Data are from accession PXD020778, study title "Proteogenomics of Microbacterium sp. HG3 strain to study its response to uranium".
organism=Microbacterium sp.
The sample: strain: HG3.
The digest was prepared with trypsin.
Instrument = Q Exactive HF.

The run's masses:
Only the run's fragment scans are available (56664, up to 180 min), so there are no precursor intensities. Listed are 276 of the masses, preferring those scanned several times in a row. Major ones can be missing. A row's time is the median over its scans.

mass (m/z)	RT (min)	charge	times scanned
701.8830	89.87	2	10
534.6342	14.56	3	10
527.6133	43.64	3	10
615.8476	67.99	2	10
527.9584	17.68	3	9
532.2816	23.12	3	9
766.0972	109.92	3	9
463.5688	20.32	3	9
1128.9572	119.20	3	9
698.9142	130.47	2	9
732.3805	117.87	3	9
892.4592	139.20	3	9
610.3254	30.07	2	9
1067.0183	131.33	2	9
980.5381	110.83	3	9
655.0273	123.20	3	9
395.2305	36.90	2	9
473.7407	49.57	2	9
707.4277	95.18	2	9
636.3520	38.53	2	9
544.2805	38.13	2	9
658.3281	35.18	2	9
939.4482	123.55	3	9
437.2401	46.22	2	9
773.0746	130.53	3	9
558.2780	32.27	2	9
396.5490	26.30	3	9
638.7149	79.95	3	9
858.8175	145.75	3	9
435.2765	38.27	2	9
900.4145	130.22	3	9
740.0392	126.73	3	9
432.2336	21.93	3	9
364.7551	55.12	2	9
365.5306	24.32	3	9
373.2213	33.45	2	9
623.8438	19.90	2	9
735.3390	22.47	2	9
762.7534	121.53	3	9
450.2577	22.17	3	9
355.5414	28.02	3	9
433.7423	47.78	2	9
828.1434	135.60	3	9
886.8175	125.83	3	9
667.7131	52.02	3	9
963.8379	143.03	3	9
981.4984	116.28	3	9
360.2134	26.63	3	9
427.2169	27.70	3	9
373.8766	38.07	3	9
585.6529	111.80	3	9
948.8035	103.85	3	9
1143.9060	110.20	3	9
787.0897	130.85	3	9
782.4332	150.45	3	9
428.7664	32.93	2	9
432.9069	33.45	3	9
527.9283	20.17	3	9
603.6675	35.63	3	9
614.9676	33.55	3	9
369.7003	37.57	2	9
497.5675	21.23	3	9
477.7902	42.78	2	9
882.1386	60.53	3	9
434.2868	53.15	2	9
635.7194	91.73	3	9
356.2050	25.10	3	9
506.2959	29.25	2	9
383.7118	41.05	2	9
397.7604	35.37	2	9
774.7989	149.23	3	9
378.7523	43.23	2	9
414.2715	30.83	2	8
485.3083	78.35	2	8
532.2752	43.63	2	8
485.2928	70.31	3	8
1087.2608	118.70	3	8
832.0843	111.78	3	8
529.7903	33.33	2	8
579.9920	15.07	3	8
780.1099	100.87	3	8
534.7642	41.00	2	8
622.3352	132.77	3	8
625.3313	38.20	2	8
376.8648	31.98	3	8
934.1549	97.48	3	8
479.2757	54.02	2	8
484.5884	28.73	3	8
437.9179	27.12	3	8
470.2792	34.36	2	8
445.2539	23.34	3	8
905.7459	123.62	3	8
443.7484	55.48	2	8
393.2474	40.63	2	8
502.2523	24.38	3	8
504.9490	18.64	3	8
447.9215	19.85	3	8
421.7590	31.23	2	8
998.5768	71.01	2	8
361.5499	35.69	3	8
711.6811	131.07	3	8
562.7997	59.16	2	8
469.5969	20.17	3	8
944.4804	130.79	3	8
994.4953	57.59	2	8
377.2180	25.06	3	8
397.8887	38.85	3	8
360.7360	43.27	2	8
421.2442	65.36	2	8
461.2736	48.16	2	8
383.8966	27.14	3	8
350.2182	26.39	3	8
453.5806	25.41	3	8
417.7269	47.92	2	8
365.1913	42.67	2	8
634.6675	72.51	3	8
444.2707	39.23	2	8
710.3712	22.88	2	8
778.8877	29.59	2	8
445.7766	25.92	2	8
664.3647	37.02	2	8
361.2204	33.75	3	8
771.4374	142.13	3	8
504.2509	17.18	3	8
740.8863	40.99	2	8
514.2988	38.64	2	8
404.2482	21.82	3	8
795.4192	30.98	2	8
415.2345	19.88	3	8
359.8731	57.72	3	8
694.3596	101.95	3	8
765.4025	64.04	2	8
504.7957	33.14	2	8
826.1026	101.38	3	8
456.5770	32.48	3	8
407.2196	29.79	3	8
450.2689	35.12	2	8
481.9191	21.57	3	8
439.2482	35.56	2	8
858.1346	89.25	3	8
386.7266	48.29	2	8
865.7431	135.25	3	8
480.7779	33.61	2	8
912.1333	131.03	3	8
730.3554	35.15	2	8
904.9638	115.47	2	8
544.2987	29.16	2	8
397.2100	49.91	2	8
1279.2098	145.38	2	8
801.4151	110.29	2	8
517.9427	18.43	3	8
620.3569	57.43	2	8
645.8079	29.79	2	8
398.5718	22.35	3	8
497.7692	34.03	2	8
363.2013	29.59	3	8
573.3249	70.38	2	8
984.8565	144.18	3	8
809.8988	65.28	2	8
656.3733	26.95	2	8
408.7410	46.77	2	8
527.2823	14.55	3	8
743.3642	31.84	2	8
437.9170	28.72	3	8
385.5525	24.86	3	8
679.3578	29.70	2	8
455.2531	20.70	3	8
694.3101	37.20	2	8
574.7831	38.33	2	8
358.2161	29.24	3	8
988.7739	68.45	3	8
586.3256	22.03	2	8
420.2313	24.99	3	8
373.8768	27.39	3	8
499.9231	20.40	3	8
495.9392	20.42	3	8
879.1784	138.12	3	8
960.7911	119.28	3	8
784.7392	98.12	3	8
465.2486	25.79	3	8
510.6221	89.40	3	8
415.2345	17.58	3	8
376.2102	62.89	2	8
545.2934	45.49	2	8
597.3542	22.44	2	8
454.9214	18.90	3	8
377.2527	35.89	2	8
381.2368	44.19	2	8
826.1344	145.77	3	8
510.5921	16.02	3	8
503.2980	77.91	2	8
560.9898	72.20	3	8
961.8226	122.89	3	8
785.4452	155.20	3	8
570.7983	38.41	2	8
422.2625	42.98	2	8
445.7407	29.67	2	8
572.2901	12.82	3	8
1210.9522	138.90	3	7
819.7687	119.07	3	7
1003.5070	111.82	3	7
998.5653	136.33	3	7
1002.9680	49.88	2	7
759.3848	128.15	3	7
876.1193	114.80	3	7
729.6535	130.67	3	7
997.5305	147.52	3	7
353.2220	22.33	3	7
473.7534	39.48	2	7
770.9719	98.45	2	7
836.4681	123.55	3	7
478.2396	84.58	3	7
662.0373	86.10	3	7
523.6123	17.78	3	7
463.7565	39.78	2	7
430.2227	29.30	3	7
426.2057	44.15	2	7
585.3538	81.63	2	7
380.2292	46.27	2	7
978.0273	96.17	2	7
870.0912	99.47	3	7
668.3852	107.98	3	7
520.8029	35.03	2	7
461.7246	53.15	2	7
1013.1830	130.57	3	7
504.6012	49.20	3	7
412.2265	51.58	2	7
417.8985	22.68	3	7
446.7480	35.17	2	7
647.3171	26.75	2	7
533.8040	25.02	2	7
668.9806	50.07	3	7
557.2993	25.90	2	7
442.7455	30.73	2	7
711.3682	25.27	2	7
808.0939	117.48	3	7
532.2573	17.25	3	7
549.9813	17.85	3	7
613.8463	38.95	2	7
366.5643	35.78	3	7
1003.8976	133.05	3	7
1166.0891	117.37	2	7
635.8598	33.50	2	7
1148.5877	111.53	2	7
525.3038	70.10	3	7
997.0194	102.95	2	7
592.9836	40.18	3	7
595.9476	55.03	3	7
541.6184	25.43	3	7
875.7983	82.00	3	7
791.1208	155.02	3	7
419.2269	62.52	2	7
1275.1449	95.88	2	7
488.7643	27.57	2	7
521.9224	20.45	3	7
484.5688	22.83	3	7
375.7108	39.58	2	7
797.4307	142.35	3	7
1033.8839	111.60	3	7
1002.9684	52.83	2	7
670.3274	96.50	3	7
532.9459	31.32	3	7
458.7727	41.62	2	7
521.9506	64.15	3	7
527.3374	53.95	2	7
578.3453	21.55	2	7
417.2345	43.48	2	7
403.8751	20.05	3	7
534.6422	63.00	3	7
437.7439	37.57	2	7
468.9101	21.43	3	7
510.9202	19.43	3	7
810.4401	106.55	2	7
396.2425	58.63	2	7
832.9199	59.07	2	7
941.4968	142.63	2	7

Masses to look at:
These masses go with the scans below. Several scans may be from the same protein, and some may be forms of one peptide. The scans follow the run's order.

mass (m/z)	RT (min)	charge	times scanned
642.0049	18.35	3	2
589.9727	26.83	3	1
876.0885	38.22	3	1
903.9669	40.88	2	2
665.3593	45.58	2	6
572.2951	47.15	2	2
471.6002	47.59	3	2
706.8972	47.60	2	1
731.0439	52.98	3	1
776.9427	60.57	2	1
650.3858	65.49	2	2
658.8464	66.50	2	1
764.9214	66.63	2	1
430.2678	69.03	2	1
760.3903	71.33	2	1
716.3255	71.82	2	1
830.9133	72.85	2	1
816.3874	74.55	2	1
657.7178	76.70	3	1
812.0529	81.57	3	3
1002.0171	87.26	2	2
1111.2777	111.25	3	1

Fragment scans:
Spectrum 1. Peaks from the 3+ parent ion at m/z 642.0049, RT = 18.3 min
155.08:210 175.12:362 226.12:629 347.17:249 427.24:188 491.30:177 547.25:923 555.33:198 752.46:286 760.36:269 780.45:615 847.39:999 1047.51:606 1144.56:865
Matched peaks: y1 +R (175.12) | y3 +GD (347.17) | y5 +AE (547.25) | y7 +NV (760.36) | y8 +S (847.39) | y10 +SL (1047.51) | y11 +P (1144.56) | b4 (427.24) | b5 +K (555.33) | b8 +PGA (780.45) | a8 (752.46) | int PG (155.08) | int PGA (226.12)
Rank 1: RGVNKPGAPSLSNVAEGDR (prob. 0.99)

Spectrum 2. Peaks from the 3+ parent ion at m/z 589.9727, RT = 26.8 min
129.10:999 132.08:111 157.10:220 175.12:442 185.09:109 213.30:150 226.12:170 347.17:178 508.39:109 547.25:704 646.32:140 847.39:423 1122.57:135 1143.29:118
Compared with scan 1, the neutral mass is about 156.10 Da lighter. Recurring here: scan 1's y1, y3, y5 and y8.
Matched peaks: y1 +R (175.12) | y3 +GD (347.17) | y5 +AE (547.25) | y6 +V (646.32) | y8 +SN (847.39) | b2 +GV (157.10) | a2 (129.10) | int PS (185.09) | int PGA (226.12)
Rank 1: GVNKPGAPSLSNVAEGDR (prob. 0.90)

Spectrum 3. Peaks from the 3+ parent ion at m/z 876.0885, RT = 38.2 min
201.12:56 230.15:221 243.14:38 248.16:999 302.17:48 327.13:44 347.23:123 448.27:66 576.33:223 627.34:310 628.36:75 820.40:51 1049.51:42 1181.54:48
Matched peaks: y2 +TK (248.16) | y3 +V (347.23) | y4 +T (448.27) | y6 +GA (576.33) | y8 +ED (820.40) | b2 +IE (243.14) | b5 +LRD (627.34) | y2-H2O (230.15) | b21-NH3++ (1181.54) | int TV (201.12) | int TVT (302.17)
Rank 1: IELRDERESSAYEVEEDGATVTK (prob. 0.90)

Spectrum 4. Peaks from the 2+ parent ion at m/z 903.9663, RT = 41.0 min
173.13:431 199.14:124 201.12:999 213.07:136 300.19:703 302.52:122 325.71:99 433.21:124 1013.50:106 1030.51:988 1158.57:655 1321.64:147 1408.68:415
Matched peaks: y10 (1030.51) | y12 +GA (1158.57) | y13 +Y (1321.64) | y14 +S (1408.68) | b2 +TV (201.12) | b3 +V (300.19) | a2 (173.13) | int VV (199.14)
Rank 1: TVVVSYGAPSNNGAEITK (prob. 0.90)

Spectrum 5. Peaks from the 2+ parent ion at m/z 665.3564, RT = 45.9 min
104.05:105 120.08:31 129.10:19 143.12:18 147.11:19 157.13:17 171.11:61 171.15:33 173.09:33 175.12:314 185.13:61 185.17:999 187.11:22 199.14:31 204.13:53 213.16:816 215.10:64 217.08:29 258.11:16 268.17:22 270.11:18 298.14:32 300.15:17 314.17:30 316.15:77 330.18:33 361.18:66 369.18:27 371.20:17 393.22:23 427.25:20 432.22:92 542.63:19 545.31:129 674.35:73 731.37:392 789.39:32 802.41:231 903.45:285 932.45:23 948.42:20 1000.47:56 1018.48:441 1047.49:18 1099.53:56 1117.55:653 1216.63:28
Matched peaks: y1 +R (175.12) | y3 +AD (361.18) | y4 +A (432.22) | y5 +L (545.31) | y6 +E (674.35) | y7 +G (731.37) | y8 +A (802.41) | y9 +T (903.45) | y10 +D (1018.48) | y11 +V (1117.55) | y12 +V (1216.63) | b2 +IV (213.16) | b4 +VD (427.25) | y10-H2O (1000.47) | y11-H2O (1099.53) | a2 (185.17) | int LA-CO (157.13) | int VV-CO (171.15) | int TA (173.09) | int LA (185.13) | int VD-CO (187.11) | int VV (199.14) | int VD (215.10) | int DT (217.08) | int AGE (258.11) | int VDT-H2O (298.14) | int GEL (300.15) | int VVD (314.17) | int VDT (316.15) | int AGEL (371.20)
Rank 1: IVVDTAGELAADR (prob. 0.99)

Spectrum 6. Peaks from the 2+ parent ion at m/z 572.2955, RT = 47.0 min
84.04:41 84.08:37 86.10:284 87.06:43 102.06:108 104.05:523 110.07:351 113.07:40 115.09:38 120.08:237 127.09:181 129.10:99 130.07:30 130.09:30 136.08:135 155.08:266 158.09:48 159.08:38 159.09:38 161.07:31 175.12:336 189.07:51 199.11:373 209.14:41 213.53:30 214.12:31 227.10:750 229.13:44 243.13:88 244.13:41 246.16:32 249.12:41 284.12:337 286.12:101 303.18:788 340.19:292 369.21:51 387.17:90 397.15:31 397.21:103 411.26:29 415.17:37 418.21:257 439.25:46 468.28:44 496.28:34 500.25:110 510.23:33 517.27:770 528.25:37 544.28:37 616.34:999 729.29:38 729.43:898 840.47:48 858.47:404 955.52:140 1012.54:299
Matched peaks: y1 +R (175.12) | y2 +A (246.16) | y3 +G (303.18) | y4 +D (418.21) | y5 +V (517.27) | y6 +V (616.34) | y7 +L (729.43) | y8 +E (858.47) | y9 +P (955.52) | y10 +G (1012.54) | b2 +MG (189.07) | b3 +P (286.12) | b4 +E (415.17) | b5 +L (528.25) | y1-NH3 (158.09) | y2-NH3 (229.13) | y5-NH3 (500.25) | y8-H2O (840.47) | b4-H2O (397.15) | b5-H2O (510.23) | a2 (161.07) | a4 (387.17) | int GP-CO (127.09) | int GP (155.08) | int PE-CO (199.11) | int PE (227.10) | int EL (243.13) | int GPE (284.12) | int PEL (340.19) | int GPEL (397.21) | int PELV (439.25) | E-H2O immonium (84.04) | L/I immonium (86.10) | E immonium (102.06) | M immonium (104.05)
Rank 1: MGPELVVDGAR (prob. 0.99)

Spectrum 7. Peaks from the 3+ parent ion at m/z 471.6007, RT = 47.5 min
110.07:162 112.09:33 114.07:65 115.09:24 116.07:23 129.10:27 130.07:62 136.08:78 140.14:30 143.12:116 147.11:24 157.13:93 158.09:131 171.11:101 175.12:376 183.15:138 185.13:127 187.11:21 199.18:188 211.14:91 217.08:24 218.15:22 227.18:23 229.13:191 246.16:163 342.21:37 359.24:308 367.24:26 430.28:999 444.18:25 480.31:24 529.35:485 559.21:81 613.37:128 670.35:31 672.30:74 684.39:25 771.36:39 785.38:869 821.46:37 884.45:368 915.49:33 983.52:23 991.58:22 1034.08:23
Matched peaks: y1 +R (175.12) | y2 +A (246.16) | y3 +L (359.24) | y4 +A (430.28) | y5 +V (529.35) | y9 (915.49) | b2 +LL (227.18) | b6 (670.35) | b7 +D (785.38) | b8 +V (884.45) | b9 +V (983.52) | y1-NH3 (158.09) | y2-NH3 (229.13) | y3-NH3 (342.21) | a2 (199.18) | int VA-CO (143.12) | int AL-CO (157.13) | int VA (171.11) | int AL (185.13) | int DRGD (444.18) | R-NH3 immonium (112.09)
Rank 1: LLDRGDDVVALAR (prob. 0.99)

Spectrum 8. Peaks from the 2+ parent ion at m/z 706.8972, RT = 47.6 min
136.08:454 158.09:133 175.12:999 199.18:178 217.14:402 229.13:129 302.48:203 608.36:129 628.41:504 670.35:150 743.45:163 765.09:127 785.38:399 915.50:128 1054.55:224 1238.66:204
Same neutral mass as scan 7, in a different charge state and at about the same time. Shared peaks include scan 7's b6, b7, y1 and y9.
Matched peaks: y1 +R (175.12) | y6 (628.41) | y7 +D (743.45) | y9 +GD (915.50) | b6 (670.35) | b7 +D (785.38) | b10 +VVA (1054.55) | b12 +LA (1238.66) | y1-NH3 (158.09) | y2-NH3 (229.13) | a2 (199.18)
Rank 1: LLDRGDDVVALAR (prob. 0.90)

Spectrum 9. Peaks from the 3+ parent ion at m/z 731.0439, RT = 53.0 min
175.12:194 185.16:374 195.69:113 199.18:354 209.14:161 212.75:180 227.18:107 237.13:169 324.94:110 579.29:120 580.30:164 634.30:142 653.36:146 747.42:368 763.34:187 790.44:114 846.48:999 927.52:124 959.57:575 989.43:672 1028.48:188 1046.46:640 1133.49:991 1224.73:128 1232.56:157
Matched peaks: y1 +R (175.12) | y5 (634.30) | y6 +E (763.34) | y8 +PE (989.43) | y9 +G (1046.46) | y10 +S (1133.49) | y11 +V (1232.56) | b7 (747.42) | b8 +V (846.48) | b9 +L (959.57)
Rank 1: EPRPAPVVLVSGPEEVC[+57.0215]AER (prob. 0.90)

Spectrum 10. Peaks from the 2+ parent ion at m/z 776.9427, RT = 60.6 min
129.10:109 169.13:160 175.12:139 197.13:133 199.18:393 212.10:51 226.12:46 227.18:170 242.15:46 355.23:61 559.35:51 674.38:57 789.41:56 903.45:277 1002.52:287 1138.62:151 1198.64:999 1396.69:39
Matched peaks: y1 +R (175.12) | y5 (559.35) | y6 +D (674.38) | y7 +D (789.41) | y8 +N (903.45) | y9 +V (1002.52) | y11 +PV (1198.64) | b2 +LL (227.18) | b3 +Q (355.23) | a2 (199.18) | int PV-CO (169.13) | int PV (197.13) | int QP (226.12) | int LQ (242.15)
Rank 1: LLQPVVNDDTAIVR (prob. 0.90)

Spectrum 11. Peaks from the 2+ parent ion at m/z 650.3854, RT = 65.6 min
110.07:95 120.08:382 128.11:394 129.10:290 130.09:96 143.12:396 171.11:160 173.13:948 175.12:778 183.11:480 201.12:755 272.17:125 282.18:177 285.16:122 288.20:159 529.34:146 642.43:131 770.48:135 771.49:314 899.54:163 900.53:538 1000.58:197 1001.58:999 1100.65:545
Matched peaks: y1 +R (175.12) | y2 +I (288.20) | y4 +QL (529.34) | y5 +L (642.43) | y6 +Q (770.48) | y7 +E (899.54) | y8 +T (1000.58) | b2 +VT (201.12) | b2-H2O (183.11) | b3-H2O (282.18) | a2 (173.13)
Rank 1: VTVTEQLQLIR (prob. 0.99)

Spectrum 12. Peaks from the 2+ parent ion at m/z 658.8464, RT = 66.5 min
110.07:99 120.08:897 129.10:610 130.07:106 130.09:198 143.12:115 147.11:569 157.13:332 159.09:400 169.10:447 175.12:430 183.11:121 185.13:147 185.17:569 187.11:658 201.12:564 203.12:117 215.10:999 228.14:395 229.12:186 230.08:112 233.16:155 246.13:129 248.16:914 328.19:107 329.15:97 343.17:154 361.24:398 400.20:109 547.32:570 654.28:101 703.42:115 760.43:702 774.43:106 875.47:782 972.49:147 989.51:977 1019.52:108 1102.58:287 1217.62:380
Matched peaks: y1 +K (147.11) | y2 +T (248.16) | y3 +I (361.24) | y4 +W (547.32) | y6 +GV (703.42) | y7 +G (760.43) | y8 +D (875.47) | y9 +N (989.51) | y10 +L (1102.58) | y11 +D (1217.62) | b2 +VD (215.10) | b3 +L (328.19) | y1-H2O (129.10) | y1-NH3 (130.09) | b7-NH3 (654.28) | a2 (187.11) | int DL-CO (201.12) | int LN (228.14) | int DL (229.12) | int ND (230.08) | int DGGV (329.15) | int GGVW (400.20) | W immonium (159.09)
Rank 1: VDLNDGGVWITK (prob. 0.99)

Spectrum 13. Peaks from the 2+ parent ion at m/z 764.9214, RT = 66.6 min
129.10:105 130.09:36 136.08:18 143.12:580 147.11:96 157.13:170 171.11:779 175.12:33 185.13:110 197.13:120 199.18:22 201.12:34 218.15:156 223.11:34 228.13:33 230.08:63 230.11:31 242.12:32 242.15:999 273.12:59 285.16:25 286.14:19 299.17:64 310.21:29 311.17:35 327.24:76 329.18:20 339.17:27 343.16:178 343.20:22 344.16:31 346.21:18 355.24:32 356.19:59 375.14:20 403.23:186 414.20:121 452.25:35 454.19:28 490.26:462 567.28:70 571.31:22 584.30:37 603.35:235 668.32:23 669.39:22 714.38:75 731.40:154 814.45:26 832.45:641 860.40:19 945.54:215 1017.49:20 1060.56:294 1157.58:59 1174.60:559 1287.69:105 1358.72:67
Matched peaks: y1 +K (147.11) | y2 +A (218.15) | y3 +Q (346.21) | y4 +G (403.23) | y5 +S (490.26) | y6 +I (603.35) | y7 +Q (731.40) | y8 +T (832.45) | y9 +I (945.54) | y10 +D (1060.56) | y11 +N (1174.60) | y12 +L (1287.69) | y13 +A (1358.72) | b2 +GI (171.11) | b3 +A (242.15) | b4 +L (355.24) | b6 +ND (584.30) | y1-H2O (129.10) | y1-NH3 (130.09) | y2-NH3 (201.12) | y3-NH3 (329.18) | y7-NH3 (714.38) | y8-H2O (814.45) | y11-NH3 (1157.58) | b5-NH3 (452.25) | b6-NH3 (567.28) | a2 (143.12) | a4 (327.24) | int IA-CO (157.13) | int IA (185.13) | int LN (228.13) | int ND (230.08) | int TQ (230.11) | int SGQ (273.12) | int ALN (299.17) | int LND (343.16) | int ITQ (343.20) | int SGQA (344.16) | int ALND (414.20)
Rank 1: GIALNDITQISGQAK (prob. 0.99)

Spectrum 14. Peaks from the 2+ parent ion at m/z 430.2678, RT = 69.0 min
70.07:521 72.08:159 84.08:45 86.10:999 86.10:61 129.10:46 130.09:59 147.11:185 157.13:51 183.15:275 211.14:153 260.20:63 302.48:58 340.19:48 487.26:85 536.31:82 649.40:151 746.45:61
Matched peaks: y1 +K (147.11) | y2 +L (260.20) | y4 +EF (536.31) | y5 +I (649.40) | y6 +P (746.45) | b2 +LP (211.14) | y1-H2O (129.10) | y1-NH3 (130.09) | a2 (183.15) | int PIE (340.19) | int PIEF (487.26) | P immonium (70.07) | K-NH3 immonium (84.08) | L/I immonium (86.10)
Rank 1: LPIEFLK (prob. 0.99)

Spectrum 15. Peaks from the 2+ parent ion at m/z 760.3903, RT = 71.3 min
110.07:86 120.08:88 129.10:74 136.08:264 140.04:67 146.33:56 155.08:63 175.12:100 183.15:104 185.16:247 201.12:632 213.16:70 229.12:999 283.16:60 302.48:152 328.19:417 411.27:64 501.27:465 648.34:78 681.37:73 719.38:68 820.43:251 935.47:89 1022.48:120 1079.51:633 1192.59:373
Matched peaks: y1 +R (175.12) | y4 +PTQ (501.27) | y5 +F (648.34) | y6 +A (719.38) | y7 +T (820.43) | y10 +GSD (1079.51) | y11 +L (1192.59) | b2 +DL (229.12) | b3 +V (328.19) | a2 (201.12) | int LV-CO (185.16) | int LV (213.16) | F immonium (120.08)
Rank 1: DLVLGSDTAFPTQR (prob. 0.99)

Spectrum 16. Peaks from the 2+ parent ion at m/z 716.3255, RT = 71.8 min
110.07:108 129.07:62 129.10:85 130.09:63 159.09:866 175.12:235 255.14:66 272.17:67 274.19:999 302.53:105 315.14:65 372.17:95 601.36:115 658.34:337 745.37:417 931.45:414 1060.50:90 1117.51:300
Matched peaks: y1 +R (175.12) | y2 +P (272.17) | y6 (658.34) | y7 +S (745.37) | y8 +W (931.45) | y9 +E (1060.50) | y10 +G (1117.51) | b2 +AG (129.07) | b3 +W (315.14) | b4 +G (372.17) | y2-NH3 (255.14) | W immonium (159.09)
Rank 1: AGWGEWSPMSAPR (prob. 0.99)

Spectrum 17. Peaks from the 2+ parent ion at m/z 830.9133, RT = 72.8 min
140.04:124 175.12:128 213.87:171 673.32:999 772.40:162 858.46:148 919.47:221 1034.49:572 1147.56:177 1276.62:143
Matched peaks: y1 +R (175.12) | y6 (673.32) | y7 +V (772.40) | y8 +F (919.47) | y9 +D (1034.49) | y10 +L (1147.56) | y11 +E (1276.62)
Rank 1: AAIEELDFVPNESAR (prob. 0.99)

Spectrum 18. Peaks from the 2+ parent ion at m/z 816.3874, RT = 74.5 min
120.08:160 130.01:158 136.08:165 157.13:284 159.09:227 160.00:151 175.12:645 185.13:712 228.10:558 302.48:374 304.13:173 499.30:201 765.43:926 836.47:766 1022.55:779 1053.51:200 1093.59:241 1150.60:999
Matched peaks: y1 +R (175.12) | y7 (765.43) | y8 +A (836.47) | y9 +W (1022.55) | y10 +A (1093.59) | y11 +G (1150.60) | F immonium (120.08) | Y immonium (136.08) | W immonium (159.09)
Rank 1: GC[+57.0215]TYGAWAGTATFIR (prob. 0.90)

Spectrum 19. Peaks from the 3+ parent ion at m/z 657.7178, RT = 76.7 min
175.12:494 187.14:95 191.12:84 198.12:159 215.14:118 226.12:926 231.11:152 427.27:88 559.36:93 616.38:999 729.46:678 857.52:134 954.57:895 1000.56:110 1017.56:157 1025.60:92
Matched peaks: y1 +R (175.12) | y5 (559.36) | y6 +G (616.38) | y7 +L (729.46) | y8 +Q (857.52) | y9 +P (954.57) | y10 +A (1025.60) | b4 (427.27) | b10 (1017.56) | b10-NH3 (1000.56) | int PQ-CO (198.12) | int PQ (226.12)
Rank 1: LKGQLSAFTAPQLGSLAIR (prob. 0.90)

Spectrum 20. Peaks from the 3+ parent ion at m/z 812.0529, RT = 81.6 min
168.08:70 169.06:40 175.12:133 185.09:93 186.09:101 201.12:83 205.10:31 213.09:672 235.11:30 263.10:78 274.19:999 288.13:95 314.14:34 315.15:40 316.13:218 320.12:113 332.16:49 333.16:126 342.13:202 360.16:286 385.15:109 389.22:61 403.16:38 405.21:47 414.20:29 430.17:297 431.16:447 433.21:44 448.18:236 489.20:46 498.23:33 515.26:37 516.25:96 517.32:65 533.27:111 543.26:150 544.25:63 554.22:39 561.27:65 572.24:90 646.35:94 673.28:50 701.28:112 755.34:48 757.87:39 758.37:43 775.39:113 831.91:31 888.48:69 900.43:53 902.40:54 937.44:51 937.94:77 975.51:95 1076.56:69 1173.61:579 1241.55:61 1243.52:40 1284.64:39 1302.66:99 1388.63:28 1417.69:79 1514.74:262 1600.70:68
Matched peaks: y1 +R (175.12) | y2 +V (274.19) | y3 +D (389.22) | y5 +EK (646.35) | y6 +E (775.39) | y7 +L (888.48) | y8 +S (975.51) | y9 +T (1076.56) | y10 +P (1173.61) | y11 +E (1302.66) | y12 +D (1417.69) | y13 +P (1514.74) | y13++ (757.87) | y16++ +PDF (937.44) | b2 +QG (186.09) | b3 +F (333.16) | b4 +D (448.18) | b5 +I (561.27) | y6-NH3 (758.37) | y11-H2O (1284.64) | b2-H2O (168.08) | b2-NH3 (169.06) | b3-H2O (315.15) | b3-NH3 (316.13) | b4-H2O (430.17) | b4-NH3 (431.16) | b5-H2O (543.26) | b7-H2O (755.34) | b8-H2O (902.40) | b11-H2O (1243.52) | a5 (533.27) | int PD-CO (185.09) | int SL (201.12) | int GF (205.10) | int PD (213.09) | int FD-CO (235.11) | int FD (263.10) | int GFD (320.12) | int PDE (342.13) | int PDF (360.16) | int GFDI (433.21) | int FPDE (489.20) | int PDFPD (572.24) | int PDFPDE (701.28) | y16++ M+1 (937.94)
Rank 1: QGFDIPDFPDEPTSLEEKDVR (prob. 0.99)

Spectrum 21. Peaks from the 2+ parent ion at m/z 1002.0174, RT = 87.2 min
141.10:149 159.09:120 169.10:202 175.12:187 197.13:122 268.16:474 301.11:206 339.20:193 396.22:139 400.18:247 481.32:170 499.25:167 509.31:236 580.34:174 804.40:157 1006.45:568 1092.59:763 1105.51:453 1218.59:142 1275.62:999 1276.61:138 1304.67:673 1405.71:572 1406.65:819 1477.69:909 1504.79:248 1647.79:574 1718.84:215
Matched peaks: y1 +R (175.12) | y10 (1092.59) | y12 +PD (1304.67) | y13 +T (1405.71) | y14 +V (1504.79) | b3 +GDQ (301.11) | b4 +V (400.18) | b5 +V (499.25)
Rank 1: GDQVVVTPDPSFVGTMVVR (prob. 0.90)

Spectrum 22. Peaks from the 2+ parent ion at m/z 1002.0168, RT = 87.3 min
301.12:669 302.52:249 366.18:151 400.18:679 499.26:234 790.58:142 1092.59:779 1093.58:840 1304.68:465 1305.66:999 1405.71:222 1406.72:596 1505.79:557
Same precursor as scan 21 and at about the same time. Recurring here: that scan's b3, b4, b5, y10, y12 and y13.
Matched peaks: y10 (1092.59) | y12 +PD (1304.68) | y13 +T (1405.71) | b3 +GDQ (301.12) | b4 +V (400.18) | b5 +V (499.26)
Rank 1: GDQVVVTPDPSFVGTMVVR (prob. 0.90)

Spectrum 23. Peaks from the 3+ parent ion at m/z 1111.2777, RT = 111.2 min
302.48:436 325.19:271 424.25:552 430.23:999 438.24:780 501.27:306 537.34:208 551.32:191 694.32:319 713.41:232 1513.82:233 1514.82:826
Matched peaks: y4 (430.23) | y5 +A (501.27) | y7 +IV (713.41) | y15 (1513.82) | int PIN (325.19) | int PINV (424.25) | int PINVL (537.34) | int PPENQQ (694.32) | y15 M+1 (1514.82)
Rank 1: TATLSIPINVLPPENQQPVFTGAEVIVAPGEK via the M+2 peak (prob. 0.55)

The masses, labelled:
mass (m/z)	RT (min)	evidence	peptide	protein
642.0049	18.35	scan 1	RGVNKPGAPSLSNVAEGDR	a variant or close relative of Fibronectin type III (A0A4Y4B7G3)
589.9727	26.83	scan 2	GVNKPGAPSLSNVAEGDR	a variant or close relative of Fibronectin type III (A0A4Y4B7G3)
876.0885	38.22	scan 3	IELRDERESSAYEVEEDGATVTK	-
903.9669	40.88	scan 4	TVVVSYGAPSNNGAEITK	Fibronectin type III (A0A4Y4B7G3)
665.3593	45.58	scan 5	IVVDTAGELAADR	-
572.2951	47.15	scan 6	MGPELVVDGAR	-
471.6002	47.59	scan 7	LLDRGDDVVALAR	-
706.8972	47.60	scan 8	LLDRGDDVVALAR	-
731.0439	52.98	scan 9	EPRPAPVVLVSGPEEVC[+57.0215]AER	-
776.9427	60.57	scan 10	LLQPVVNDDTAIVR	Fibronectin type III (A0A4Y4B7G3)
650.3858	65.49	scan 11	VTVTEQLQLIR	Fibronectin type III (A0A4Y4B7G3)
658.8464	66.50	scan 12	VDLNDGGVWITK	Fibronectin type III (A0A4Y4B7G3)
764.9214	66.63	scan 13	GIALNDITQISGQAK	-
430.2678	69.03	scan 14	LPIEFLK	-
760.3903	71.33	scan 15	DLVLGSDTAFPTQR	AAA family ATPase (A0ACD4B6N2)
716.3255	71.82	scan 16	AGWGEWSPMSAPR	a variant or close relative of Fibronectin type III (A0A4Y4B7G3)
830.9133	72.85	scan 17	AAIEELDFVPNESAR	-
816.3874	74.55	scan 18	GC[+57.0215]TYGAWAGTATFIR	Fibronectin type III (A0A4Y4B7G3)
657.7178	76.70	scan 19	LKGQLSAFTAPQLGSLAIR	-
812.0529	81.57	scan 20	QGFDIPDFPDEPTSLEEKDVR	-
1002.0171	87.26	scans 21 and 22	GDQVVVTPDPSFVGTMVVR	Fibronectin type III (A0A4Y4B7G3)
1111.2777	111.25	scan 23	TATLSIPINVLPPENQQPVFTGAEVIVAPGEK via the M+2 peak (uncertain)	Fibronectin type III (A0A4Y4B7G3), if the peptide is right

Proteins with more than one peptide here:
- Scans 1, 2, 4, 10, 11, 12, 16, 18, 21 and 22: 9 peptides of Fibronectin type III (MLI01_16140, A0A4Y4B7G3, Microbacterium maritypicum) or of its close relatives. Scan 23 may belong here too.